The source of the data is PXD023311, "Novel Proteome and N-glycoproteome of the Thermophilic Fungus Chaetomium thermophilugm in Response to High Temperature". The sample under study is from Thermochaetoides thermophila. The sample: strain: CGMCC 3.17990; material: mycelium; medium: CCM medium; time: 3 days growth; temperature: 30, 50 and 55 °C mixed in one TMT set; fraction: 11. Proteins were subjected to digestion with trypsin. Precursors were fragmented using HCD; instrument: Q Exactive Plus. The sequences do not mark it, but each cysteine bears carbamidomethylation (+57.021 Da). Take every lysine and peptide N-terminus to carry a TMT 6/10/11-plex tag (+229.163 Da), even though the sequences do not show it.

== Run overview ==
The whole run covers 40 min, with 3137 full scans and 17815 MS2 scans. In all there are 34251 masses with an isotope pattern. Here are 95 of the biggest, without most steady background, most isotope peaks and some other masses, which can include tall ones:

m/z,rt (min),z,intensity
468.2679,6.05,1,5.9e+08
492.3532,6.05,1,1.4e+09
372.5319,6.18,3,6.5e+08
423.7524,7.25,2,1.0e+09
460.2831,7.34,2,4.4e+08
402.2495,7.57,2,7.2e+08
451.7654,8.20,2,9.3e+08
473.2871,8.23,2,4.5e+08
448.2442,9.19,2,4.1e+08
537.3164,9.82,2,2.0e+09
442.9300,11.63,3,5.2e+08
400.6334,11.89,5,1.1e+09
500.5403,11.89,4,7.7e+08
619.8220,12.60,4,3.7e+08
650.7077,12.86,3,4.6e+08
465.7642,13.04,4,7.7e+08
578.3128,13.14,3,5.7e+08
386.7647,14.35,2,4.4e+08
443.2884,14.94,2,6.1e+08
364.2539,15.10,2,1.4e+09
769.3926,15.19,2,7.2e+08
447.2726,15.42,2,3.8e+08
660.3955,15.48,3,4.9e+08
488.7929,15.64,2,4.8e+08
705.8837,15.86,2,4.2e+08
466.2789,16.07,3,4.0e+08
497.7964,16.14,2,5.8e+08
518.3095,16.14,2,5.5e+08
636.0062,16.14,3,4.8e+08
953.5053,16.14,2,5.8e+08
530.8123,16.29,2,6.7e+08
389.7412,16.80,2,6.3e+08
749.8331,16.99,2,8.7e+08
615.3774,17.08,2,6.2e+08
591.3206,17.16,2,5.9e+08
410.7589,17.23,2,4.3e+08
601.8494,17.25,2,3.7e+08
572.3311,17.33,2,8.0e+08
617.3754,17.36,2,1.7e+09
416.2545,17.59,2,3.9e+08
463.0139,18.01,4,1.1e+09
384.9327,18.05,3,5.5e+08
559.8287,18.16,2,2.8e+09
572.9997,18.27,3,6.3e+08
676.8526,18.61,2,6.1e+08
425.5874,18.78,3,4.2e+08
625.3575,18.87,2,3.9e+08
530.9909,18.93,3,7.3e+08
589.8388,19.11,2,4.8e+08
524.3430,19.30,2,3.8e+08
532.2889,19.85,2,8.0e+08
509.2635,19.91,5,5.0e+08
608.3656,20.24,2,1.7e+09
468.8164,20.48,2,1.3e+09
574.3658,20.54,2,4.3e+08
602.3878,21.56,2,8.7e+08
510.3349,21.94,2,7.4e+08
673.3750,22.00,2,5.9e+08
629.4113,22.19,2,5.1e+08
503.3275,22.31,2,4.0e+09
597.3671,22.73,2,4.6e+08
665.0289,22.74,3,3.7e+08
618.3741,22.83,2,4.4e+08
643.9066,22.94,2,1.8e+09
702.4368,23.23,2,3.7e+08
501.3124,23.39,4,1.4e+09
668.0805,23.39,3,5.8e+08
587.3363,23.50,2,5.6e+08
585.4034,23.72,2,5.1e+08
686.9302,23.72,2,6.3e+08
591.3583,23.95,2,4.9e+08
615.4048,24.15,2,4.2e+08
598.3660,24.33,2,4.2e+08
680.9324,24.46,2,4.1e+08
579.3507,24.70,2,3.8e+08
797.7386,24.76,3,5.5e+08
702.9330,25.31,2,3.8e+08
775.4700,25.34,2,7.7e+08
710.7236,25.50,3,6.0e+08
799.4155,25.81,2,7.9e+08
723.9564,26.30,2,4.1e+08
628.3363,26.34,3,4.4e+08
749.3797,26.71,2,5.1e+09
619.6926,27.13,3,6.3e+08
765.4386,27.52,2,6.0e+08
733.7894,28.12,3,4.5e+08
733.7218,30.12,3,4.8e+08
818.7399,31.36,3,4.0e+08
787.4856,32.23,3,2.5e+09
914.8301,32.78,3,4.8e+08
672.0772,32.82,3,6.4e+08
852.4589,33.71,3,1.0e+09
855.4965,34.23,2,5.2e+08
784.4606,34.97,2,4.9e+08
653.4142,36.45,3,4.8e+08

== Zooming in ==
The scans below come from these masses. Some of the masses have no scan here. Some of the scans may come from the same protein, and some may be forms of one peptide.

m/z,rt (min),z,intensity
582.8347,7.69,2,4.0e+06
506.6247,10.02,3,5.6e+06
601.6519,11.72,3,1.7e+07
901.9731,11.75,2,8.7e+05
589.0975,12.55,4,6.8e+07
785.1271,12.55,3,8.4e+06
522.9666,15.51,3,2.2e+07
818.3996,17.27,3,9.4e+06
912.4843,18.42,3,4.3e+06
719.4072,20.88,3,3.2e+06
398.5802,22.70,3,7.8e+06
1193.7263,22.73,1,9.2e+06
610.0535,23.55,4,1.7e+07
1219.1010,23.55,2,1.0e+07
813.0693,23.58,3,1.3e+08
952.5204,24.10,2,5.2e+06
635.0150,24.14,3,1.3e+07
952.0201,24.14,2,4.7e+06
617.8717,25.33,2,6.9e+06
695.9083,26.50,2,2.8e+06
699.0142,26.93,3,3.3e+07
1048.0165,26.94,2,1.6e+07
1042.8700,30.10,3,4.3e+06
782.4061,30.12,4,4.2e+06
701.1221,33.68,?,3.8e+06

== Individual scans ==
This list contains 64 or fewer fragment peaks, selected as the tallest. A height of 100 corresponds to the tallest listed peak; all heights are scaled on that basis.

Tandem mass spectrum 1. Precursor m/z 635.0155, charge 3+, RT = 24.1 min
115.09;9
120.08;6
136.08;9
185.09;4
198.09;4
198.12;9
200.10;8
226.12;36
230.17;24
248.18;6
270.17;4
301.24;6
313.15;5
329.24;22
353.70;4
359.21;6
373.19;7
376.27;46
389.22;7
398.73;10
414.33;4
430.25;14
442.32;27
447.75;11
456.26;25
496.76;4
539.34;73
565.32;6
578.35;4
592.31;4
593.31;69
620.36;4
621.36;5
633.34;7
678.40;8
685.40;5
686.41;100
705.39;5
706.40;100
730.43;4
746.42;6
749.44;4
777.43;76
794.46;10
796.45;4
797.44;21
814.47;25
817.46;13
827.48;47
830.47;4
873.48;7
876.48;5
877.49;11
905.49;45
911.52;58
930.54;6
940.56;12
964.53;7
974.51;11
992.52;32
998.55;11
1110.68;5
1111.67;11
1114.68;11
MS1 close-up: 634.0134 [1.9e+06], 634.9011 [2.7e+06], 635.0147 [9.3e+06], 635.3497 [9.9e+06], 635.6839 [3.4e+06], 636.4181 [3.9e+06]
Top hit: EAYLAQSPQFYK 99%
Annotated peaks:
115.09;9 "none"
120.08;6 "imm F"
136.08;9 "imm Y"
185.09;4 "int. SP"
198.09;4 "none"
198.12;9 "int. PQ-CO"
200.10;8 "int. AQ"
226.12;36 "int. PQ"
230.17;24 "tag ion"
248.18;6 "none"
270.17;4 "y2++"
301.24;6 "none"
313.15;5 "int. QSP"
329.24;22 "none"
353.70;4 "none"
359.21;6 "b1"
373.19;7 "int. PQF"
376.27;46 "y1"
389.22;7 "none"
398.73;10 "none"
414.33;4 "none"
430.25;14 "b2"
442.32;27 "none"
447.75;11 "y5-NH3++"
456.26;25 "y5++"
496.76;4 "none"
539.34;73 "y2"
565.32;6 "a3"
578.35;4 "none"
592.31;4 "none"
593.31;69 "b3"
620.36;4 "none"
621.36;5 "none"
633.34;7 "none"
678.40;8 "a4"
685.40;5 "none"
686.41;100 "y3"
705.39;5 "none"
706.40;100 "b4"
730.43;4 "none"
746.42;6 "none"
749.44;4 "a5"
777.43;76 "b5"
794.46;10 "none"
796.45;4 "y4-H2O"
797.44;21 "y4-NH3"
814.47;25 "y4"
817.46;13 "none"
827.48;47 "none"
830.47;4 "none"
873.48;7 "none"
876.48;5 "none"
877.49;11 "a6"
905.49;45 "b6"
911.52;58 "y5"
930.54;6 "none"
940.56;12 "none"
964.53;7 "a7"
974.51;11 "b7-H2O"
992.52;32 "b7"
998.55;11 "y6"
1110.68;5 "none"
1111.67;11 "none"
1114.68;11 "none"

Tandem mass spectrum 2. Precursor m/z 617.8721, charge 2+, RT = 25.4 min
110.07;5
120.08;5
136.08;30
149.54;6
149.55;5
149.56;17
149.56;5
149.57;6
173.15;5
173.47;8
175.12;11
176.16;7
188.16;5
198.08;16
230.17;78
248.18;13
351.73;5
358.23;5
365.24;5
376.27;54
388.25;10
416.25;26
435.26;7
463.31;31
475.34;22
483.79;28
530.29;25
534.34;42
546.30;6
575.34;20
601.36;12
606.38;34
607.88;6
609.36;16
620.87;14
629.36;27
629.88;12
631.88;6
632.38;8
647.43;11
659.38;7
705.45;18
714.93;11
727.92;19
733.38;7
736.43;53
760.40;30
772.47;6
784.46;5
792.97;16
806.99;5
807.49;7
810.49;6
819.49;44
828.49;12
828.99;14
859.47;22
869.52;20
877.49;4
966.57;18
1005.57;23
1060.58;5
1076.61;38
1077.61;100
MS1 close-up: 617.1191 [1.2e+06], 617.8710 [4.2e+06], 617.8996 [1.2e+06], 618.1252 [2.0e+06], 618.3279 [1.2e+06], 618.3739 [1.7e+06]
Top hit: GERGMVK 35%; something unlisted 65%
Annotated peaks:
110.07;5 "none"
120.08;5 "none"
136.08;30 "none"
149.54;6 "none"
149.55;5 "none"
149.56;17 "none"
149.56;5 "none"
149.57;6 "none"
173.15;5 "none"
173.47;8 "none"
175.12;11 "none"
176.16;7 "none"
188.16;5 "none"
198.08;16 "none"
230.17;78 "tag ion"
248.18;13 "none"
351.73;5 "none"
358.23;5 "none"
365.24;5 "none"
376.27;54 "y1"
388.25;10 "none"
416.25;26 "none"
435.26;7 "none"
463.31;31 "none"
475.34;22 "y2"
483.79;28 "none"
530.29;25 "none"
534.34;42 "none"
546.30;6 "none"
575.34;20 "none"
601.36;12 "a4"
606.38;34 "y3"
607.88;6 "none"
609.36;16 "precursor-NH3++"
620.87;14 "none"
629.36;27 "b4"
629.88;12 "none"
631.88;6 "none"
632.38;8 "none"
647.43;11 "none"
659.38;7 "none"
705.45;18 "none"
714.93;11 "none"
727.92;19 "none"
733.38;7 "none"
736.43;53 "none"
760.40;30 "b5"
772.47;6 "none"
784.46;5 "none"
792.97;16 "none"
806.99;5 "none"
807.49;7 "none"
810.49;6 "none"
819.49;44 "y5"
828.49;12 "none"
828.99;14 "none"
859.47;22 "b6"
869.52;20 "none"
877.49;4 "none"
966.57;18 "none"
1005.57;23 "none"
1060.58;5 "none"
1076.61;38 "none"
1077.61;100 "none"

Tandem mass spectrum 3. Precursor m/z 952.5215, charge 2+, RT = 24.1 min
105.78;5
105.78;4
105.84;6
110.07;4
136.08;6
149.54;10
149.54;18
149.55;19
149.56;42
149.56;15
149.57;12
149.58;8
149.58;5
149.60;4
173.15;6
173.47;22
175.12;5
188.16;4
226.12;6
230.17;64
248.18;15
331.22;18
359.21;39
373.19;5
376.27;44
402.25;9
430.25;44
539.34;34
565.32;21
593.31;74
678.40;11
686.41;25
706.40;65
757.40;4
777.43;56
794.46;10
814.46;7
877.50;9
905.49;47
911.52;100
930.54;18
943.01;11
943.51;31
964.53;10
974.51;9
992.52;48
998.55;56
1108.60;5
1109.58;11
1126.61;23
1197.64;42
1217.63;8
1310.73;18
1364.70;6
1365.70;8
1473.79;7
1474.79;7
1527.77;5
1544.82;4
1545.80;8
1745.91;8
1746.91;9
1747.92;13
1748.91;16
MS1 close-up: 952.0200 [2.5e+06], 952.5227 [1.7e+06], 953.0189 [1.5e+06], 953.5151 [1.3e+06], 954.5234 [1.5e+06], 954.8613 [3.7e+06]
Top hit: EAYLAQSPQFYK with an M+1 precursor 99%
Annotated peaks:
105.78;5 "none"
105.78;4 "none"
105.84;6 "none"
110.07;4 "none"
136.08;6 "imm Y"
149.54;10 "none"
149.54;18 "none"
149.55;19 "none"
149.56;42 "none"
149.56;15 "none"
149.57;12 "none"
149.58;8 "none"
149.58;5 "none"
149.60;4 "none"
173.15;6 "none"
173.47;22 "none"
175.12;5 "none"
188.16;4 "none"
226.12;6 "int. PQ"
230.17;64 "tag ion"
248.18;15 "none"
331.22;18 "a1"
359.21;39 "b1"
373.19;5 "int. PQF"
376.27;44 "y1"
402.25;9 "a2"
430.25;44 "b2"
539.34;34 "y2"
565.32;21 "a3"
593.31;74 "b3"
678.40;11 "a4"
686.41;25 "y3"
706.40;65 "b4"
757.40;4 "none"
777.43;56 "b5"
794.46;10 "none"
814.46;7 "y4"
877.50;9 "a6"
905.49;47 "b6"
911.52;100 "y5"
930.54;18 "none"
943.01;11 "precursor-H2O++"
943.51;31 "precursor-NH3++"
964.53;10 "a7"
974.51;9 "b7-H2O"
992.52;48 "b7"
998.55;56 "y6"
1108.60;5 "y7-H2O"
1109.58;11 "y7-NH3"
1126.61;23 "y7"
1197.64;42 "y8"
1217.63;8 "b9"
1310.73;18 "y9"
1364.70;6 "b10"
1365.70;8 "b10 iso1"
1473.79;7 "y10"
1474.79;7 "y10 iso1"
1527.77;5 "b11"
1544.82;4 "y11"
1545.80;8 "none"
1745.91;8 "none"
1746.91;9 "none"
1747.92;13 "none"
1748.91;16 "none"

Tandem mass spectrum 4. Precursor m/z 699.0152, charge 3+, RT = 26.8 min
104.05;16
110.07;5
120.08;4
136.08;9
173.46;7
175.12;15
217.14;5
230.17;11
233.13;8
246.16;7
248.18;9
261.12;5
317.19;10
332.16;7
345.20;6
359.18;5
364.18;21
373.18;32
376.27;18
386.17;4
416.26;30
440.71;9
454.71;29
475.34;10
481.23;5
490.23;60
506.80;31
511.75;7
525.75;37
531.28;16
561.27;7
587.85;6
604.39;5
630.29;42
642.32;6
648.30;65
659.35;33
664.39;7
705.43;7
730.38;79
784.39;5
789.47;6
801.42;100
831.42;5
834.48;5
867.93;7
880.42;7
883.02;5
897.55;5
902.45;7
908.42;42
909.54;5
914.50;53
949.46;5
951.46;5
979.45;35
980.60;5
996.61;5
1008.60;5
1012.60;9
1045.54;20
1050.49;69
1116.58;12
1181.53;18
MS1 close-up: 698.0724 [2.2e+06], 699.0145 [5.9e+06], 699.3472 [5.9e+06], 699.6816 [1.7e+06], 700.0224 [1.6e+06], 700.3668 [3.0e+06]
Top hit: DESSPYAAMLAAQDVAAR 99%
Annotated peaks:
104.05;16 "imm M"
110.07;5 "none"
120.08;4 "none"
136.08;9 "imm Y"
173.46;7 "none"
175.12;15 "y1"
217.14;5 "none"
230.17;11 "tag ion"
233.13;8 "int. PY-CO"
246.16;7 "y2"
248.18;9 "none"
261.12;5 "int. PY"
317.19;10 "y3"
332.16;7 "int. PYA"
345.20;6 "b1"
359.18;5 "none"
364.18;21 "none"
373.18;32 "none"
376.27;18 "none"
386.17;4 "int. AAQD"
416.26;30 "y4"
440.71;9 "none"
454.71;29 "none"
475.34;10 "none"
481.23;5 "none"
490.23;60 "none"
506.80;31 "none"
511.75;7 "none"
525.75;37 "none"
531.28;16 "y5"
561.27;7 "b3"
587.85;6 "none"
604.39;5 "none"
630.29;42 "b4-H2O"
642.32;6 "y6-NH3"
648.30;65 "b4"
659.35;33 "y6"
664.39;7 "none"
705.43;7 "none"
730.38;79 "y7"
784.39;5 "y8-NH3"
789.47;6 "none"
801.42;100 "y8"
831.42;5 "none"
834.48;5 "none"
867.93;7 "none"
880.42;7 "a6"
883.02;5 "none"
897.55;5 "none"
902.45;7 "none"
908.42;42 "b6"
909.54;5 "none"
914.50;53 "y9"
949.46;5 "none"
951.46;5 "a7"
979.45;35 "b7"
980.60;5 "none"
996.61;5 "none"
1008.60;5 "none"
1012.60;9 "none"
1045.54;20 "y10"
1050.49;69 "b8"
1116.58;12 "y11"
1181.53;18 "b9"

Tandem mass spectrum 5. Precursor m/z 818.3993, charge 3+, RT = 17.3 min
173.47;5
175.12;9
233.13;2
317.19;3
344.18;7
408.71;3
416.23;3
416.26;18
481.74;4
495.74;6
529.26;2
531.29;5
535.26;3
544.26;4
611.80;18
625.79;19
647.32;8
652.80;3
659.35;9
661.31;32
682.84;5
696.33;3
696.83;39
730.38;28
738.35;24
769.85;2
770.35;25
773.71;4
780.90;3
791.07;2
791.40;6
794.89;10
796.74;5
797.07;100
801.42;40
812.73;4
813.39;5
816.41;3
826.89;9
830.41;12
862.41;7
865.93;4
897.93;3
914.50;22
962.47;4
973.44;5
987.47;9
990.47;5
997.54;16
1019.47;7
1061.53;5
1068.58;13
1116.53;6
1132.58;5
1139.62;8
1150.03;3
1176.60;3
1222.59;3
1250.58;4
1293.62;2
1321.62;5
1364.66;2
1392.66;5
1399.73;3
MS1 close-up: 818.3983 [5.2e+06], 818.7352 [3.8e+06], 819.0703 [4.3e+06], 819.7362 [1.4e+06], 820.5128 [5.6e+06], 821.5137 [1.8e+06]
Relative to scan 4, this peptide measures about 358.15 Da heavier. The peaks in common include that scan's y1, y3, y4, y5, y6, y7, y8 and y9.
Top hit: ADRDESSPYAAM(ox)LAAQDVAAR 99%
Annotated peaks:
173.47;5 "none"
175.12;9 "y1"
233.13;2 "none"
317.19;3 "y3"
344.18;7 "b4++"
408.71;3 "b5++"
416.23;3 "b2"
416.26;18 "y4"
481.74;4 "none"
495.74;6 "b7++"
529.26;2 "none"
531.29;5 "y5"
535.26;3 "b8-H2O++"
544.26;4 "b8++"
611.80;18 "none"
625.79;19 "b9++"
647.32;8 "none"
652.80;3 "b10-NH3++"
659.35;9 "y6"
661.31;32 "b10++"
682.84;5 "none"
696.33;3 "none"
696.83;39 "b11++"
730.38;28 "y7"
738.35;24 "none"
769.85;2 "none"
770.35;25 "b12++"
773.71;4 "none"
780.90;3 "none"
791.07;2 "none"
791.40;6 "none"
794.89;10 "none"
796.74;5 "none"
797.07;100 "precursor-CH4SO+++"
801.42;40 "y8"
812.73;4 "precursor-NH3+++"
813.39;5 "none"
816.41;3 "b5"
826.89;9 "b13++"
830.41;12 "none"
862.41;7 "b14++"
865.93;4 "none"
897.93;3 "b15++"
914.50;22 "y9"
962.47;4 "a7"
973.44;5 "b7-NH3"
987.47;9 "none"
990.47;5 "b7"
997.54;16 "y10-CH4SO"
1019.47;7 "b17++"
1061.53;5 "y10"
1068.58;13 "y11-CH4SO"
1116.53;6 "none"
1132.58;5 "y11"
1139.62;8 "y12-CH4SO"
1150.03;3 "none"
1176.60;3 "none"
1222.59;3 "a9"
1250.58;4 "b9"
1293.62;2 "a10"
1321.62;5 "b10"
1364.66;2 "a11"
1392.66;5 "b11"
1399.73;3 "y14-CH4SO"

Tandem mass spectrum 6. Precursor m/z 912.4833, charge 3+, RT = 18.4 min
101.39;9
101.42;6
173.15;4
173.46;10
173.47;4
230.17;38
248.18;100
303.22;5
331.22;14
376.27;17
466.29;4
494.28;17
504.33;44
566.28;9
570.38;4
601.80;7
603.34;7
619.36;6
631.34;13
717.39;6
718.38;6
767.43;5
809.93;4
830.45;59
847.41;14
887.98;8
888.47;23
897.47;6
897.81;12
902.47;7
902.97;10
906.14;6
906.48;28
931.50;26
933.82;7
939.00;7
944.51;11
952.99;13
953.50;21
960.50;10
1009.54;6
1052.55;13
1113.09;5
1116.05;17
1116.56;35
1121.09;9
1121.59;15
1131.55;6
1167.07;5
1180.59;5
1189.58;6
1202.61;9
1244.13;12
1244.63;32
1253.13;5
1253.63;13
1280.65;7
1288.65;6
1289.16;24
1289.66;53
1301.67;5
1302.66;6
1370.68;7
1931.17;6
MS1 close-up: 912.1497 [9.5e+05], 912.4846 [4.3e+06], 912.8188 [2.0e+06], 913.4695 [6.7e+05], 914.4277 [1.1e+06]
Top hit: unidentified

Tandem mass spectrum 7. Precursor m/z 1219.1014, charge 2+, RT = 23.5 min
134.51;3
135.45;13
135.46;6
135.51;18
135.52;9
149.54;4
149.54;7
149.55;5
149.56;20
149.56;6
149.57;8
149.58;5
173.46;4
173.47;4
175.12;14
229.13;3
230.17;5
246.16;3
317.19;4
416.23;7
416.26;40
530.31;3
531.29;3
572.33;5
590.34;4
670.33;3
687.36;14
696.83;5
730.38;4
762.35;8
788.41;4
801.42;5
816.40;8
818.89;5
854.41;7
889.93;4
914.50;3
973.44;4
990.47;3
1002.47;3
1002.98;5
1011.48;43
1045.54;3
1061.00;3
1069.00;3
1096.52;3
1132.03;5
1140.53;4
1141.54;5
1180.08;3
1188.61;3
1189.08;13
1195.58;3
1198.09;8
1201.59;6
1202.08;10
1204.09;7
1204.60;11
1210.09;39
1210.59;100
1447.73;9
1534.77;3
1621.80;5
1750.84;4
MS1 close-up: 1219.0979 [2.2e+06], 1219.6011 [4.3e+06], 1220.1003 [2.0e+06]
Against scan 5, the neutral mass is about 15.99 Da lighter. Recurring here: that scan's b11++, y1, y3, y4, y5, y7, y8 and y9. Moved by the same mass, divided by the ion's charge: scan 5's b12++ to 762.35, b13++ to 818.89, b14++ to 854.41, b15++ to 889.93, b17++ to 1011.48.
Top hit: ADRDESSPYAAMLAAQDVAAR 99%
Annotated peaks:
134.51;3 "none"
135.45;13 "none"
135.46;6 "none"
135.51;18 "none"
135.52;9 "none"
149.54;4 "none"
149.54;7 "none"
149.55;5 "none"
149.56;20 "none"
149.56;6 "none"
149.57;8 "none"
149.58;5 "none"
173.46;4 "none"
173.47;4 "none"
175.12;14 "y1"
229.13;3 "y2-NH3"
230.17;5 "tag ion"
246.16;3 "y2"
317.19;4 "y3"
416.23;7 "b2"
416.26;40 "y4"
530.31;3 "none"
531.29;3 "y5"
572.33;5 "b3"
590.34;4 "none"
670.33;3 "b4-NH3"
687.36;14 "b4"
696.83;5 "b11++"
730.38;4 "y7"
762.35;8 "b12++"
788.41;4 "a5"
801.42;5 "y8"
816.40;8 "b5"
818.89;5 "b13++"
854.41;7 "b14++"
889.93;4 "b15++"
914.50;3 "y9"
973.44;4 "b7-NH3"
990.47;3 "b7"
1002.47;3 "b17-H2O++"
1002.98;5 "b17-H2O++ iso1"
1011.48;43 "b17++"
1045.54;3 "y10"
1061.00;3 "b18++"
1069.00;3 "y20++"
1096.52;3 "b19++"
1132.03;5 "none"
1140.53;4 "none"
1141.54;5 "none"
1180.08;3 "none"
1188.61;3 "none"
1189.08;13 "none"
1195.58;3 "none"
1198.09;8 "none"
1201.59;6 "none"
1202.08;10 "none"
1204.09;7 "none"
1204.60;11 "none"
1210.09;39 "precursor-H2O++"
1210.59;100 "precursor-NH3++"
1447.73;9 "y14"
1534.77;3 "y15"
1621.80;5 "y16"
1750.84;4 "y17"

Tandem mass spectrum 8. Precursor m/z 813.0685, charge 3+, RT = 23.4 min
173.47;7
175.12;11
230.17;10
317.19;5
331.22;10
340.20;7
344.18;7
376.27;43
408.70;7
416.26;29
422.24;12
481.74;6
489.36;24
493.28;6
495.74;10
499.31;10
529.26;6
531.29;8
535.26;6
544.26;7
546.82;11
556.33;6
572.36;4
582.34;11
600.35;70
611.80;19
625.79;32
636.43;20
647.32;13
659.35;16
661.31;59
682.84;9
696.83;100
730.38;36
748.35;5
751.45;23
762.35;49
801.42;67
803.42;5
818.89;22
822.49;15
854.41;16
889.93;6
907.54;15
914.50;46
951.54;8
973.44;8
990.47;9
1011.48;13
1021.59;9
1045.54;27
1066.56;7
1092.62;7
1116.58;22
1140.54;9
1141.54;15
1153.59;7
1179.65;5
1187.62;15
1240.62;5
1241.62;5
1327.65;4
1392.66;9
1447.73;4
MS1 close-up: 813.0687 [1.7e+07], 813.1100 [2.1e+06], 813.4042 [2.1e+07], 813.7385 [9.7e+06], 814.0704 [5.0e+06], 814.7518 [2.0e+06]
Same neutral mass as scan 7, at another charge and at about the same time. Shared peaks include that scan's y3, y4, y5, y7, y8, y9, y10 and y14.
Top hit: ADRDESSPYAAMLAAQDVAAR 99%
Annotated peaks:
173.47;7 "none"
175.12;11 "y1"
230.17;10 "tag ion"
317.19;5 "y3"
331.22;10 "none"
340.20;7 "none"
344.18;7 "b4++"
376.27;43 "none"
408.70;7 "b5++"
416.26;29 "y4"
422.24;12 "none"
481.74;6 "none"
489.36;24 "none"
493.28;6 "none"
495.74;10 "b7++"
499.31;10 "none"
529.26;6 "none"
531.29;8 "y5"
535.26;6 "b8-H2O++"
544.26;7 "b8++"
546.82;11 "none"
556.33;6 "none"
572.36;4 "none"
582.34;11 "none"
600.35;70 "none"
611.80;19 "none"
625.79;32 "b9++"
636.43;20 "none"
647.32;13 "int. PYAAML"
659.35;16 "y6"
661.31;59 "b10++"
682.84;9 "none"
696.83;100 "b11++"
730.38;36 "y7"
748.35;5 "none"
751.45;23 "none"
762.35;49 "b12++"
801.42;67 "y8"
803.42;5 "none"
818.89;22 "b13++"
822.49;15 "none"
854.41;16 "b14++"
889.93;6 "b15++"
907.54;15 "none"
914.50;46 "y9"
951.54;8 "none"
973.44;8 "b7-NH3"
990.47;9 "b7"
1011.48;13 "b17++"
1021.59;9 "none"
1045.54;27 "y10"
1066.56;7 "none"
1092.62;7 "none"
1116.58;22 "y11"
1140.54;9 "none"
1141.54;15 "none"
1153.59;7 "none"
1179.65;5 "none"
1187.62;15 "y12"
1240.62;5 "none"
1241.62;5 "none"
1327.65;4 "none"
1392.66;9 "b11"
1447.73;4 "y14"

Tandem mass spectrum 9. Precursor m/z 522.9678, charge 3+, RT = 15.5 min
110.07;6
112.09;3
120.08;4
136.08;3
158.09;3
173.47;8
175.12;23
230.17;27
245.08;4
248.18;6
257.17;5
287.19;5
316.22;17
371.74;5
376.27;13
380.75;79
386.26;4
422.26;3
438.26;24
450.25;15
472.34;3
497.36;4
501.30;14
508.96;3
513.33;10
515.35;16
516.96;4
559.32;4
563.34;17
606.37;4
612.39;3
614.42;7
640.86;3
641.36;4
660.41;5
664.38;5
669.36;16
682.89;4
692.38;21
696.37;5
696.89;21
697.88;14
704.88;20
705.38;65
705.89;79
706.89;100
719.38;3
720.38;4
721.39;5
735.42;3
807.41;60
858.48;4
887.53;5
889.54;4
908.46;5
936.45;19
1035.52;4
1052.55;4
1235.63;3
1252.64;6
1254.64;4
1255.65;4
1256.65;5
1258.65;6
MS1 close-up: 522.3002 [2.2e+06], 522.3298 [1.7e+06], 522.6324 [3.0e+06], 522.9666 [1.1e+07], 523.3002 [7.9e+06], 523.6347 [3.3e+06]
Top hit: GYLEDEVKR 99%
Annotated peaks:
110.07;6 "none"
112.09;3 "imm R-NH3"
120.08;4 "none"
136.08;3 "imm Y"
158.09;3 "y1-NH3"
173.47;8 "none"
175.12;23 "y1"
230.17;27 "tag ion"
245.08;4 "int. ED"
248.18;6 "none"
257.17;5 "none"
287.19;5 "b1"
316.22;17 "y3++"
371.74;5 "y4-H2O++"
376.27;13 "none"
380.75;79 "y4++"
386.26;4 "none"
422.26;3 "a2"
438.26;24 "y5++"
450.25;15 "b2"
472.34;3 "none"
497.36;4 "none"
501.30;14 "none"
508.96;3 "none"
513.33;10 "none"
515.35;16 "y2-NH3"
516.96;4 "precursor-H2O+++"
559.32;4 "y7++"
563.34;17 "b3"
606.37;4 "none"
612.39;3 "none"
614.42;7 "y3-NH3"
640.86;3 "y8++"
641.36;4 "y8++ iso1"
660.41;5 "none"
664.38;5 "a4"
669.36;16 "none"
682.89;4 "none"
692.38;21 "b4"
696.37;5 "none"
696.89;21 "b8++"
697.88;14 "none"
704.88;20 "none"
705.38;65 "none"
705.89;79 "none"
706.89;100 "none"
719.38;3 "none"
720.38;4 "none"
721.39;5 "none"
735.42;3 "none"
807.41;60 "b5"
858.48;4 "y5-NH3"
887.53;5 "none"
889.54;4 "none"
908.46;5 "a6"
936.45;19 "b6"
1035.52;4 "b7"
1052.55;4 "none"
1235.63;3 "none"
1252.64;6 "none"
1254.64;4 "none"
1255.65;4 "none"
1256.65;5 "none"
1258.65;6 "none"

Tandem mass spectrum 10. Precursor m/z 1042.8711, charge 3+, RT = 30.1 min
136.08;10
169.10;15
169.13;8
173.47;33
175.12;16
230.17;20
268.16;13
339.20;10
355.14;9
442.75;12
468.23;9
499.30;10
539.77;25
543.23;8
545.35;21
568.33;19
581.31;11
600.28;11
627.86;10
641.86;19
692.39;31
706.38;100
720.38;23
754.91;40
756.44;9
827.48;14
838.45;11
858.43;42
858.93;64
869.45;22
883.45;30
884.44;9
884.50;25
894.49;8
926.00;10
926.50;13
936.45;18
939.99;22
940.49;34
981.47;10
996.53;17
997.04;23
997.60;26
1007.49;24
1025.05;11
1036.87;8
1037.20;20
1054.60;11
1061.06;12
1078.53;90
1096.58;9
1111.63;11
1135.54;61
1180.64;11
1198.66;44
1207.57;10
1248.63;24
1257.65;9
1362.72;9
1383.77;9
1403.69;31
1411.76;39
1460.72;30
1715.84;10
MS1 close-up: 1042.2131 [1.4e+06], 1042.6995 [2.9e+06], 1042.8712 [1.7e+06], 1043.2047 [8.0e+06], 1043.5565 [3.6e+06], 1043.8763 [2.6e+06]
Top hit: SQGFKEFEPPCLIGAASEGGANVFR 99%
Annotated peaks:
136.08;10 "none"
169.10;15 "none"
169.13;8 "none"
173.47;33 "none"
175.12;16 "y1"
230.17;20 "tag ion"
268.16;13 "none"
339.20;10 "none"
355.14;9 "int. PPC"
442.75;12 "none"
468.23;9 "int. PPCL"
499.30;10 "none"
539.77;25 "y11++"
543.23;8 "none"
545.35;21 "none"
568.33;19 "b6++"
581.31;11 "int. PPCLI"
600.28;11 "none"
627.86;10 "none"
641.86;19 "b7++"
692.39;31 "none"
706.38;100 "b8++"
720.38;23 "y7"
754.91;40 "b9++"
756.44;9 "none"
827.48;14 "none"
838.45;11 "none"
858.43;42 "y17++"
858.93;64 "y17++ iso1"
869.45;22 "none"
883.45;30 "b11++"
884.44;9 "none"
884.50;25 "none"
894.49;8 "none"
926.00;10 "none"
926.50;13 "none"
936.45;18 "y9"
939.99;22 "b12++"
940.49;34 "b12++ iso1"
981.47;10 "none"
996.53;17 "b13++"
997.04;23 "b13++ iso1"
997.60;26 "none"
1007.49;24 "y10"
1025.05;11 "b14++"
1036.87;8 "precursor-H2O+++"
1037.20;20 "precursor-NH3+++"
1054.60;11 "none"
1061.06;12 "none"
1078.53;90 "y11"
1096.58;9 "none"
1111.63;11 "none"
1135.54;61 "y12"
1180.64;11 "none"
1198.66;44 "none"
1207.57;10 "none"
1248.63;24 "y13"
1257.65;9 "none"
1362.72;9 "none"
1383.77;9 "a8"
1403.69;31 "none"
1411.76;39 "b8"
1460.72;30 "none"
1715.84;10 "y17"

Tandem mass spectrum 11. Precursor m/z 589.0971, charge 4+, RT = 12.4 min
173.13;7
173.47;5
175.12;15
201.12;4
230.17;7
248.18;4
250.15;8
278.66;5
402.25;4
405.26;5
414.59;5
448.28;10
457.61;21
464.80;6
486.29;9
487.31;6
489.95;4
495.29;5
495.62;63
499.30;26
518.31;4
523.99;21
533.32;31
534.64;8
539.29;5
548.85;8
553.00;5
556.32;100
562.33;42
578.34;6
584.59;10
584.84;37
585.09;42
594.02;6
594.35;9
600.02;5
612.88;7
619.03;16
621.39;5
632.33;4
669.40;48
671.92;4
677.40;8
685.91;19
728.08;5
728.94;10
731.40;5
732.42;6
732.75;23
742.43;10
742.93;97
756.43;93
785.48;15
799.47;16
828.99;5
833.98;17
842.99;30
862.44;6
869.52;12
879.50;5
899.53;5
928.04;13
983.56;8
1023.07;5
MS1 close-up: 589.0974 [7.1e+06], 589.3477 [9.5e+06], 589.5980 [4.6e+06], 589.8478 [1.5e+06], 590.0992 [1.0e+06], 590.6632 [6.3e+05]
Top hit: KTTRPAQENISLGPQVR 99%
Annotated peaks:
173.13;7 "int. IS-CO"
173.47;5 "none"
175.12;15 "y1"
201.12;4 "int. IS"
230.17;7 "tag ion"
248.18;4 "none"
250.15;8 "y4++"
278.66;5 "y5++"
402.25;4 "y3"
405.26;5 "none"
414.59;5 "b7+++"
448.28;10 "none"
457.61;21 "b8+++"
464.80;6 "b4-NH3++"
486.29;9 "none"
487.31;6 "none"
489.95;4 "none"
495.29;5 "none"
495.62;63 "b9+++"
499.30;26 "y4"
518.31;4 "none"
523.99;21 "none"
533.32;31 "b10+++"
534.64;8 "none"
539.29;5 "y5-NH3"
548.85;8 "b6-NH3++"
553.00;5 "none"
556.32;100 "y5"
562.33;42 "b11+++"
578.34;6 "none"
584.59;10 "precursor-H2O++++"
584.84;37 "precursor-NH3++++"
585.09;42 "precursor-NH3++++ iso1"
594.02;6 "none"
594.35;9 "none"
600.02;5 "b12+++"
612.88;7 "b7-NH3++"
619.03;16 "b13+++"
621.39;5 "b7++"
632.33;4 "none"
669.40;48 "y6"
671.92;4 "none"
677.40;8 "b8-NH3++"
685.91;19 "b8++"
728.08;5 "none"
728.94;10 "none"
731.40;5 "none"
732.42;6 "none"
732.75;23 "none"
742.43;10 "none"
742.93;97 "b9++"
756.43;93 "y7"
785.48;15 "none"
799.47;16 "b10++"
828.99;5 "none"
833.98;17 "b11-H2O++"
842.99;30 "b11++"
862.44;6 "none"
869.52;12 "y8"
879.50;5 "none"
899.53;5 "b12++"
928.04;13 "b13++"
983.56;8 "y9"
1023.07;5 "none"

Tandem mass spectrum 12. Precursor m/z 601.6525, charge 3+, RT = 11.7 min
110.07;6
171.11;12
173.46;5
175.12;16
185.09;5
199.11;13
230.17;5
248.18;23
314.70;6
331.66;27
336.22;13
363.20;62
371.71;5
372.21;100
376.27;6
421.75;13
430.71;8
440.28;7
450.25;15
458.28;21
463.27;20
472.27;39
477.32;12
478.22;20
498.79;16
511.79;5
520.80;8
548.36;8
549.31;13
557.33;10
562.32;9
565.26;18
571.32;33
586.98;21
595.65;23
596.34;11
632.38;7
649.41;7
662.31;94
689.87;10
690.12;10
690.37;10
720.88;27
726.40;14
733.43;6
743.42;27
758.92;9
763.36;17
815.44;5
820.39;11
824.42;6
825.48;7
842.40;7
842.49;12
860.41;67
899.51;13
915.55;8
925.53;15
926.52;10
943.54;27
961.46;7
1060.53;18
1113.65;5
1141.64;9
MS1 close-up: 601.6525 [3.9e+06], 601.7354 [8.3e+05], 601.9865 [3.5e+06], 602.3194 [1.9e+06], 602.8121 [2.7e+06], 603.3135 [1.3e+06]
Top hit: RIEDVTPTPSDSTR 99%
Annotated peaks:
110.07;6 "none"
171.11;12 "int. TP-CO"
173.46;5 "none"
175.12;16 "y1"
185.09;5 "int. PS"
199.11;13 "int. TP"
230.17;5 "tag ion"
248.18;23 "none"
314.70;6 "b3++"
331.66;27 "y6++"
336.22;13 "none"
363.20;62 "y3"
371.71;5 "none"
372.21;100 "b4++"
376.27;6 "none"
421.75;13 "b5++"
430.71;8 "y8++"
440.28;7 "none"
450.25;15 "none"
458.28;21 "none"
463.27;20 "b6-H2O++"
472.27;39 "b6++"
477.32;12 "none"
478.22;20 "y4"
498.79;16 "none"
511.79;5 "b7-H2O++"
520.80;8 "b7++"
548.36;8 "none"
549.31;13 "none"
557.33;10 "none"
562.32;9 "b8-H2O++"
565.26;18 "y5"
571.32;33 "b8++"
586.98;21 "none"
595.65;23 "precursor-H2O+++"
596.34;11 "none"
632.38;7 "none"
649.41;7 "none"
662.31;94 "y6"
689.87;10 "none"
690.12;10 "none"
690.37;10 "none"
720.88;27 "b11++"
726.40;14 "b4-NH3"
733.43;6 "none"
743.42;27 "b4"
758.92;9 "none"
763.36;17 "y7"
815.44;5 "none"
820.39;11 "none"
824.42;6 "none"
825.48;7 "none"
842.40;7 "y8-H2O"
842.49;12 "b5"
860.41;67 "y8"
899.51;13 "none"
915.55;8 "a6"
925.53;15 "b6-H2O"
926.52;10 "b6-NH3"
943.54;27 "b6"
961.46;7 "y9"
1060.53;18 "y10"
1113.65;5 "a8"
1141.64;9 "b8"

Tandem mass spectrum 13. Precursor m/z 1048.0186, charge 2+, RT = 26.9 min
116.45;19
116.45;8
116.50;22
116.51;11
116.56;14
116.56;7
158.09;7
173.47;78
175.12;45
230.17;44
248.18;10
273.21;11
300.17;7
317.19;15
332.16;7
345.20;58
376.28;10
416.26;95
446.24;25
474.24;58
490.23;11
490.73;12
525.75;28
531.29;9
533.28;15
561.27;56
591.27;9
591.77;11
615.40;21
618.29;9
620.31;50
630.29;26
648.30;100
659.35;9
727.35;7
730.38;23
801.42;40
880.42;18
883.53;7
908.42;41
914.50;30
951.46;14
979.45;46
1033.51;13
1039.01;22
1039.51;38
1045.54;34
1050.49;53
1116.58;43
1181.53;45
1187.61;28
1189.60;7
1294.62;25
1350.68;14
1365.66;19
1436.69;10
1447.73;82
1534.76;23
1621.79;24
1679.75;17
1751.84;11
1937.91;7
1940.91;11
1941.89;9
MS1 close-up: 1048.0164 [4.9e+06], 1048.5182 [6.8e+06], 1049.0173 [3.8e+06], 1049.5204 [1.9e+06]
Same neutral mass as scan 4, at another charge and at about the same time. Recurring here: that scan's y4, y5, y6, y7, y8, y9, y10 and y11.
Top hit: DESSPYAAMLAAQDVAAR 99%
Annotated peaks:
116.45;19 "none"
116.45;8 "none"
116.50;22 "none"
116.51;11 "none"
116.56;14 "none"
116.56;7 "none"
158.09;7 "y1-NH3"
173.47;78 "none"
175.12;45 "y1"
230.17;44 "tag ion"
248.18;10 "none"
273.21;11 "none"
300.17;7 "y3-NH3"
317.19;15 "y3"
332.16;7 "int. PYA"
345.20;58 "b1"
376.28;10 "none"
416.26;95 "y4"
446.24;25 "a2"
474.24;58 "b2"
490.23;11 "none"
490.73;12 "none"
525.75;28 "none"
531.29;9 "y5"
533.28;15 "a3"
561.27;56 "b3"
591.27;9 "none"
591.77;11 "none"
615.40;21 "none"
618.29;9 "none"
620.31;50 "a4"
630.29;26 "b4-H2O"
648.30;100 "b4"
659.35;9 "y6"
727.35;7 "b5-H2O"
730.38;23 "y7"
801.42;40 "y8"
880.42;18 "a6"
883.53;7 "none"
908.42;41 "b6"
914.50;30 "y9"
951.46;14 "a7"
979.45;46 "b7"
1033.51;13 "none"
1039.01;22 "precursor-H2O++"
1039.51;38 "precursor-NH3++"
1045.54;34 "y10"
1050.49;53 "b8"
1116.58;43 "y11"
1181.53;45 "b9"
1187.61;28 "y12"
1189.60;7 "none"
1294.62;25 "b10"
1350.68;14 "y13"
1365.66;19 "b11"
1436.69;10 "b12"
1447.73;82 "y14"
1534.76;23 "y15"
1621.79;24 "y16"
1679.75;17 "none"
1751.84;11 "none"
1937.91;7 "none"
1940.91;11 "none"
1941.89;9 "none"

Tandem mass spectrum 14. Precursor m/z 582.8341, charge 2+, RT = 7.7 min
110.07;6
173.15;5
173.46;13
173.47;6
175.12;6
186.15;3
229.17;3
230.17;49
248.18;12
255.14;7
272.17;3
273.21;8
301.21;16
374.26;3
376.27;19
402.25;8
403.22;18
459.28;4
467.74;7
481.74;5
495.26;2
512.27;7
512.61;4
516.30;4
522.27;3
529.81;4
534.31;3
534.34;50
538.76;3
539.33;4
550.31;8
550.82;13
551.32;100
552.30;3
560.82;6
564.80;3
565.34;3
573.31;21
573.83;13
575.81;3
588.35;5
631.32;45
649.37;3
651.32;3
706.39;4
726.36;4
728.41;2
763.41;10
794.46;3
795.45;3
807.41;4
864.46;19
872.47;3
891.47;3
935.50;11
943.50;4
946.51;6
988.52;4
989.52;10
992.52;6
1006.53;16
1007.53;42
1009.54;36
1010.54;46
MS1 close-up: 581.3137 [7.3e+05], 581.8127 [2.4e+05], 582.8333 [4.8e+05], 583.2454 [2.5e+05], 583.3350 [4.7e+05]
Top hit: ATGGN(deam)GTK 99%
Annotated peaks:
110.07;6 "none"
173.15;5 "none"
173.46;13 "none"
173.47;6 "none"
175.12;6 "none"
186.15;3 "none"
229.17;3 "none"
230.17;49 "tag ion"
248.18;12 "none"
255.14;7 "none"
272.17;3 "none"
273.21;8 "a1"
301.21;16 "b1"
374.26;3 "a2"
376.27;19 "y1"
402.25;8 "b2"
403.22;18 "none"
459.28;4 "b3"
467.74;7 "none"
481.74;5 "none"
495.26;2 "none"
512.27;7 "none"
512.61;4 "none"
516.30;4 "b4"
522.27;3 "none"
529.81;4 "none"
534.31;3 "none"
534.34;50 "y3"
538.76;3 "none"
539.33;4 "none"
550.31;8 "none"
550.82;13 "none"
551.32;100 "none"
552.30;3 "none"
560.82;6 "none"
564.80;3 "none"
565.34;3 "none"
573.31;21 "none"
573.83;13 "precursor-H2O++"
575.81;3 "none"
588.35;5 "none"
631.32;45 "b5"
649.37;3 "y4"
651.32;3 "none"
706.39;4 "y5"
726.36;4 "none"
728.41;2 "none"
763.41;10 "y6"
794.46;3 "none"
795.45;3 "none"
807.41;4 "none"
864.46;19 "y7"
872.47;3 "none"
891.47;3 "none"
935.50;11 "none"
943.50;4 "none"
946.51;6 "none"
988.52;4 "none"
989.52;10 "none"
992.52;6 "none"
1006.53;16 "none"
1007.53;42 "none"
1009.54;36 "none"
1010.54;46 "none"

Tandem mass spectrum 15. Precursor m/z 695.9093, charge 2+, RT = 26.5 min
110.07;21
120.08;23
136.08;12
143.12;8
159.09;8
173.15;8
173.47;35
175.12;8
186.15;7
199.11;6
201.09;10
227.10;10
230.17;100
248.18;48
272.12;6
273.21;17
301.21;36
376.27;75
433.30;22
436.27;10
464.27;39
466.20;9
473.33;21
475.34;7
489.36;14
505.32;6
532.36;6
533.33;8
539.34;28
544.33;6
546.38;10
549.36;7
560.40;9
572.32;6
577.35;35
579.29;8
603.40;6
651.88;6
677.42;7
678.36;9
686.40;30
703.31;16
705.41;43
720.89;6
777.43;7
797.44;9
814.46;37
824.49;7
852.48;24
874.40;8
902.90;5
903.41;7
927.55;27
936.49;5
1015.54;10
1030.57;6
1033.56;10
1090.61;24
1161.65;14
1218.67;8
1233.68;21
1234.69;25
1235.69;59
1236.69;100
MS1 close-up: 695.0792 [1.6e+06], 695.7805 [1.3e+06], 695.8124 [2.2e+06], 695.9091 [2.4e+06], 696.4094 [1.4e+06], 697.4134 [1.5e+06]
Top hit: AYLQFYK 99%
Annotated peaks:
110.07;21 "none"
120.08;23 "imm F"
136.08;12 "imm Y"
143.12;8 "none"
159.09;8 "none"
173.15;8 "none"
173.47;35 "none"
175.12;8 "none"
186.15;7 "none"
199.11;6 "none"
201.09;10 "none"
227.10;10 "none"
230.17;100 "tag ion"
248.18;48 "none"
272.12;6 "none"
273.21;17 "a1"
301.21;36 "b1"
376.27;75 "y1"
433.30;22 "none"
436.27;10 "a2"
464.27;39 "b2"
466.20;9 "none"
473.33;21 "none"
475.34;7 "none"
489.36;14 "none"
505.32;6 "none"
532.36;6 "none"
533.33;8 "none"
539.34;28 "y2"
544.33;6 "none"
546.38;10 "none"
549.36;7 "a3"
560.40;9 "none"
572.32;6 "none"
577.35;35 "b3"
579.29;8 "none"
603.40;6 "none"
651.88;6 "none"
677.42;7 "a4"
678.36;9 "none"
686.40;30 "y3"
703.31;16 "none"
705.41;43 "b4"
720.89;6 "none"
777.43;7 "none"
797.44;9 "y4-NH3"
814.46;37 "y4"
824.49;7 "a5"
852.48;24 "b5"
874.40;8 "none"
902.90;5 "none"
903.41;7 "none"
927.55;27 "y5"
936.49;5 "none"
1015.54;10 "b6"
1030.57;6 "none"
1033.56;10 "none"
1090.61;24 "y6"
1161.65;14 "none"
1218.67;8 "none"
1233.68;21 "none"
1234.69;25 "none"
1235.69;59 "none"
1236.69;100 "none"

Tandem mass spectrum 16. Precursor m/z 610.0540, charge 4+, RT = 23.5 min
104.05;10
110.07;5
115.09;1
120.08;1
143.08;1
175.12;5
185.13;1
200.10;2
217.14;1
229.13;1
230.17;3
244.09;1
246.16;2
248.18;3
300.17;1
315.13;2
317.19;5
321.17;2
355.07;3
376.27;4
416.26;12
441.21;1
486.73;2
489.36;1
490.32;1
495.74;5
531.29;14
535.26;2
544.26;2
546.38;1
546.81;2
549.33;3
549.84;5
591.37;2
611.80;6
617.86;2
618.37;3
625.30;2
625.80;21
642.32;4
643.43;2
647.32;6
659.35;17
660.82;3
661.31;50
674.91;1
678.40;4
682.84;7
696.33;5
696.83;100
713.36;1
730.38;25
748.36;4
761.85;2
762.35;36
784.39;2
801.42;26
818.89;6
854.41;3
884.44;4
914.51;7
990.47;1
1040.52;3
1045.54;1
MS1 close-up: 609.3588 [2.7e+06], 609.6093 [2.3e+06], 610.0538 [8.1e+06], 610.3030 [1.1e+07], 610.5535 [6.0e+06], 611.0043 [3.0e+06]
The same neutral mass as scan 7, at another charge and at about the same time. The peaks in common include that scan's y2, y3, y4, y5, y7, y8, y9 and y10.
Top hit: ADRDESSPYAAMLAAQDVAAR 99%
Annotated peaks:
104.05;10 "imm M"
110.07;5 "none"
115.09;1 "int. AA-CO"
120.08;1 "none"
143.08;1 "int. AA"
175.12;5 "y1"
185.13;1 "int. LA"
200.10;2 "int. AQ"
217.14;1 "none"
229.13;1 "y2-NH3"
230.17;3 "tag ion"
244.09;1 "int. QD"
246.16;2 "y2"
248.18;3 "none"
300.17;1 "y3-NH3"
315.13;2 "int. AQD"
317.19;5 "y3"
321.17;2 "y6-H2O++"
355.07;3 "none"
376.27;4 "none"
416.26;12 "y4"
441.21;1 "none"
486.73;2 "b7-H2O++"
489.36;1 "none"
490.32;1 "none"
495.74;5 "b7++"
531.29;14 "y5"
535.26;2 "b8-H2O++"
544.26;2 "b8++"
546.38;1 "none"
546.81;2 "none"
549.33;3 "none"
549.84;5 "none"
591.37;2 "none"
611.80;6 "none"
617.86;2 "none"
618.37;3 "none"
625.30;2 "none"
625.80;21 "b9++"
642.32;4 "y6-NH3"
643.43;2 "none"
647.32;6 "int. PYAAML"
659.35;17 "y6"
660.82;3 "none"
661.31;50 "b10++"
674.91;1 "none"
678.40;4 "none"
682.84;7 "none"
696.33;5 "none"
696.83;100 "b11++"
713.36;1 "y7-NH3"
730.38;25 "y7"
748.36;4 "none"
761.85;2 "none"
762.35;36 "b12++"
784.39;2 "y8-NH3"
801.42;26 "y8"
818.89;6 "b13++"
854.41;3 "b14++"
884.44;4 "none"
914.51;7 "y9"
990.47;1 "b7"
1040.52;3 "none"
1045.54;1 "y10"
Likely co-fragmented peptide: YGFGTEVGISTNK, charge 3, m/z 611.00; its peaks: 376.27 [y1]; 490.32 [y2]; 591.37 [y3]; 678.40 [y4]; 884.44 [b6]; 1040.52 [b8]

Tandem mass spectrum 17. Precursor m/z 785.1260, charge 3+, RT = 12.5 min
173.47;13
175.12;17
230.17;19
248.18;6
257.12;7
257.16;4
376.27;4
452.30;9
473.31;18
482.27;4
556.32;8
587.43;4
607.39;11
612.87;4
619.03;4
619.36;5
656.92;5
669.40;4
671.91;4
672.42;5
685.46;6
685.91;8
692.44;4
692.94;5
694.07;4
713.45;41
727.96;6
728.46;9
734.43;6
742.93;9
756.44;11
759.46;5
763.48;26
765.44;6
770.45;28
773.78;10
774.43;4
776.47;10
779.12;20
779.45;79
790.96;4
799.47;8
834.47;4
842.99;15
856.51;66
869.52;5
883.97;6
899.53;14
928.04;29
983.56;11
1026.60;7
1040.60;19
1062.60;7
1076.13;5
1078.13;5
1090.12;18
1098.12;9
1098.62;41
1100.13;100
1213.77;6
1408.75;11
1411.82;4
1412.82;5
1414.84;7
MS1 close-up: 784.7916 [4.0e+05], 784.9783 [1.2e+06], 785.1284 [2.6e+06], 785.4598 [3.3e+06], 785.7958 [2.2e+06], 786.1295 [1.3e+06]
The same neutral mass as scan 11, at another charge and at about the same time. The peaks in common include scan 11's b12++, b13++, y1, y5, y6, y7, y8 and y9.
Top hit: KTTRPAQENISLGPQVR 99%
Annotated peaks:
173.47;13 "none"
175.12;17 "y1"
230.17;19 "tag ion"
248.18;6 "none"
257.12;7 "none"
257.16;4 "y2-NH3"
376.27;4 "none"
452.30;9 "none"
473.31;18 "b4++"
482.27;4 "y4-NH3"
556.32;8 "y5"
587.43;4 "b1"
607.39;11 "none"
612.87;4 "b7-NH3++"
619.03;4 "none"
619.36;5 "none"
656.92;5 "none"
669.40;4 "y6"
671.91;4 "none"
672.42;5 "none"
685.46;6 "none"
685.91;8 "b8++"
692.44;4 "none"
692.94;5 "none"
694.07;4 "none"
713.45;41 "none"
727.96;6 "none"
728.46;9 "none"
734.43;6 "b9-NH3++"
742.93;9 "b9++"
756.44;11 "y7"
759.46;5 "none"
763.48;26 "none"
765.44;6 "none"
770.45;28 "none"
773.78;10 "none"
774.43;4 "none"
776.47;10 "none"
779.12;20 "precursor-H2O+++"
779.45;79 "precursor-NH3+++"
790.96;4 "b10-NH3++"
799.47;8 "b10++"
834.47;4 "b11-NH3++"
842.99;15 "b11++"
856.51;66 "none"
869.52;5 "y8"
883.97;6 "y16++"
899.53;14 "b12++"
928.04;29 "b13++"
983.56;11 "y9"
1026.60;7 "none"
1040.60;19 "b15++"
1062.60;7 "none"
1076.13;5 "none"
1078.13;5 "none"
1090.12;18 "b16++"
1098.12;9 "none"
1098.62;41 "none"
1100.13;100 "none"
1213.77;6 "none"
1408.75;11 "y13"
1411.82;4 "none"
1412.82;5 "none"
1414.84;7 "none"

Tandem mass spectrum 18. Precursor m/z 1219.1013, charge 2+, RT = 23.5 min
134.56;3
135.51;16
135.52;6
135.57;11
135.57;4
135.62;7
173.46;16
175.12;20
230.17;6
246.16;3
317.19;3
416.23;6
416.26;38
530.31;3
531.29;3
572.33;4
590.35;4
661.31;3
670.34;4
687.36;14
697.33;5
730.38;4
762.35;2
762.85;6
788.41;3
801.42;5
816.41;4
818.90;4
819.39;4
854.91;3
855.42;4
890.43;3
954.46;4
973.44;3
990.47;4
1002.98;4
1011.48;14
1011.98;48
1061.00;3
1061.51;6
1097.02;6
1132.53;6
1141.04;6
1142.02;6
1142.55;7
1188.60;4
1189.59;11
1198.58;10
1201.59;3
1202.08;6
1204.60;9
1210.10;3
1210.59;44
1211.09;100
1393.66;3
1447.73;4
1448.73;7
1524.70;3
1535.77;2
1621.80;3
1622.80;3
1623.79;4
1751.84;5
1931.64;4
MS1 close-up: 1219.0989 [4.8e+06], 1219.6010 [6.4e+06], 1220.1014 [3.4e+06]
Same precursor as scan 7 and at about the same time. Shared peaks include that scan's y2, y3, y4, y5, y7, y8, y14 and y16.
Top hit: ADRDESSPYAAMLAAQDVAAR 99%
Annotated peaks:
134.56;3 "none"
135.51;16 "none"
135.52;6 "none"
135.57;11 "none"
135.57;4 "none"
135.62;7 "none"
173.46;16 "none"
175.12;20 "y1"
230.17;6 "tag ion"
246.16;3 "y2"
317.19;3 "y3"
416.23;6 "b2"
416.26;38 "y4"
530.31;3 "none"
531.29;3 "y5"
572.33;4 "b3"
590.35;4 "none"
661.31;3 "b10++"
670.34;4 "b4-NH3"
687.36;14 "b4"
697.33;5 "none"
730.38;4 "y7"
762.35;2 "b12++"
762.85;6 "none"
788.41;3 "a5"
801.42;5 "y8"
816.41;4 "b5"
818.90;4 "b13++"
819.39;4 "b13++ iso1"
854.91;3 "none"
855.42;4 "none"
890.43;3 "none"
954.46;4 "none"
973.44;3 "b7-NH3"
990.47;4 "b7"
1002.98;4 "none"
1011.48;14 "none"
1011.98;48 "none"
1061.00;3 "b18++"
1061.51;6 "none"
1097.02;6 "none"
1132.53;6 "none"
1141.04;6 "none"
1142.02;6 "none"
1142.55;7 "none"
1188.60;4 "none"
1189.59;11 "none"
1198.58;10 "none"
1201.59;3 "none"
1202.08;6 "none"
1204.60;9 "none"
1210.10;3 "precursor-H2O++"
1210.59;44 "precursor-NH3++"
1211.09;100 "precursor-NH3++ iso1"
1393.66;3 "none"
1447.73;4 "y14"
1448.73;7 "y14 iso1"
1524.70;3 "none"
1535.77;2 "none"
1621.80;3 "y16"
1622.80;3 "y16 iso1"
1623.79;4 "y16 iso2"
1751.84;5 "none"
1931.64;4 "none"

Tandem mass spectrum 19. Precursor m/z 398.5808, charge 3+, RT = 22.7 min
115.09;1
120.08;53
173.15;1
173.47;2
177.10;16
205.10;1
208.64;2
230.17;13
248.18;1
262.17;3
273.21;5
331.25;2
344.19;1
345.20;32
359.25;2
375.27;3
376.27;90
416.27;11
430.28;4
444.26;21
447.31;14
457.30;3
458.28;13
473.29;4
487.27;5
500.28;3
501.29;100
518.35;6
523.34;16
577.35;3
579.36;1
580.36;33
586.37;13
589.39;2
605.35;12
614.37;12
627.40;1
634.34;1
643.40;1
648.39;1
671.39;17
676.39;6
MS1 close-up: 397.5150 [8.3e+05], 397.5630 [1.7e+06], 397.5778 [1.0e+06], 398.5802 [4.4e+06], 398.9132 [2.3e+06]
Top hit: DVGLGFK 98%
Annotated peaks:
115.09;1 "none"
120.08;53 "imm F"
173.15;1 "none"
173.47;2 "none"
177.10;16 "int. GF-CO"
205.10;1 "int. GF"
208.64;2 "none"
230.17;13 "tag ion"
248.18;1 "none"
262.17;3 "y2++"
273.21;5 "none"
331.25;2 "none"
344.19;1 "none"
345.20;32 "b1"
359.25;2 "y1-NH3"
375.27;3 "none"
376.27;90 "y1"
416.27;11 "a2"
430.28;4 "none"
444.26;21 "b2"
447.31;14 "none"
457.30;3 "none"
458.28;13 "none"
473.29;4 "a3"
487.27;5 "none"
500.28;3 "none"
501.29;100 "b3"
518.35;6 "none"
523.34;16 "y2"
577.35;3 "none"
579.36;1 "none"
580.36;33 "y3"
586.37;13 "a4"
589.39;2 "none"
605.35;12 "none"
614.37;12 "b4"
627.40;1 "none"
634.34;1 "none"
643.40;1 "a5"
648.39;1 "none"
671.39;17 "b5"
676.39;6 "none"

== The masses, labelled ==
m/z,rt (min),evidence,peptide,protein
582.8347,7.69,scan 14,ATGGN(deam)GTK,40S ribosomal protein S14-like protein (G0SFL1)
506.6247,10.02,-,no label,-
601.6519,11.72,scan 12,RIEDVTPTPSDSTR,40S ribosomal protein S14-like protein (G0SFL1)
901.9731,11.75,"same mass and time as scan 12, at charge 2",RIEDVTPTPSDSTR,40S ribosomal protein S14-like protein (G0SFL1)
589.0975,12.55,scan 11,KTTRPAQENISLGPQVR,40S ribosomal protein S14-like protein (G0SFL1)
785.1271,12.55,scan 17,KTTRPAQENISLGPQVR,40S ribosomal protein S14-like protein (G0SFL1)
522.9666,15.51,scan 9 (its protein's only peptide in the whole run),GYLEDEVKR,ADK1 (rests on one peptide)
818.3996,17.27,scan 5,ADRDESSPYAAM(ox)LAAQDVAAR,40S ribosomal protein S14-like protein (G0SFL1)
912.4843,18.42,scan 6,no label,-
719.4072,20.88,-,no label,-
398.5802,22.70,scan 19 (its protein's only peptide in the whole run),DVGLGFK,40S ribosomal protein S11-like protein (G0SF00) (rests on one peptide)
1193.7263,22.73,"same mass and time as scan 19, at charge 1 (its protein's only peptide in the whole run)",DVGLGFK,40S ribosomal protein S11-like protein (G0SF00) (rests on one peptide)
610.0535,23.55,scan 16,ADRDESSPYAAMLAAQDVAAR,40S ribosomal protein S14-like protein (G0SFL1)
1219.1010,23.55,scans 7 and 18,ADRDESSPYAAMLAAQDVAAR,40S ribosomal protein S14-like protein (G0SFL1)
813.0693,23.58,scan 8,ADRDESSPYAAMLAAQDVAAR,40S ribosomal protein S14-like protein (G0SFL1)
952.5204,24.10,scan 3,EAYLAQSPQFYK with an M+1 precursor,"Probable aspartate--tRNA ligase, cytoplasmic (G0S1S7)"
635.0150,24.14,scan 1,EAYLAQSPQFYK,"Probable aspartate--tRNA ligase, cytoplasmic (G0S1S7)"
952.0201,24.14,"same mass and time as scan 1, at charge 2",EAYLAQSPQFYK,"Probable aspartate--tRNA ligase, cytoplasmic (G0S1S7)"
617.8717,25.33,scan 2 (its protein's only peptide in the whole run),GERGMVK (only a guess),"Uncharacterized protein (G0SCZ4), if the peptide is right (rests on one peptide)"
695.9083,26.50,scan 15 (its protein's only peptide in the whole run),AYLQFYK,Letm1 RBD domain-containing protein (G0S270) (rests on one peptide)
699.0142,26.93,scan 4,DESSPYAAMLAAQDVAAR,40S ribosomal protein S14-like protein (G0SFL1)
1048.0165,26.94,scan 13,DESSPYAAMLAAQDVAAR,40S ribosomal protein S14-like protein (G0SFL1)
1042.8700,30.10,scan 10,SQGFKEFEPPCLIGAASEGGANVFR,"Probable aspartate--tRNA ligase, cytoplasmic (G0S1S7)"
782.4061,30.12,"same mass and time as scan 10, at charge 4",SQGFKEFEPPCLIGAASEGGANVFR,"Probable aspartate--tRNA ligase, cytoplasmic (G0S1S7)"
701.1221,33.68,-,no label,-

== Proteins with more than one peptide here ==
- Scans 1, 3 and 10: 2 peptides of Probable aspartate--tRNA ligase, cytoplasmic (CTHT_0014660, G0S1S7, Chaetomium thermophilum). These scans cover residues 300-324 and 331-342 of its 598 residues.
- Scans 4, 5, 7, 8, 11, 12, 13, 14, 16, 17 and 18: 5 peptides of 40S ribosomal protein S14-like protein (CTHT_0071230, G0SFL1, Chaetomium thermophilum). These scans cover residues 5-21, 63-83, 98-105 and 127-140 of its 150 residues.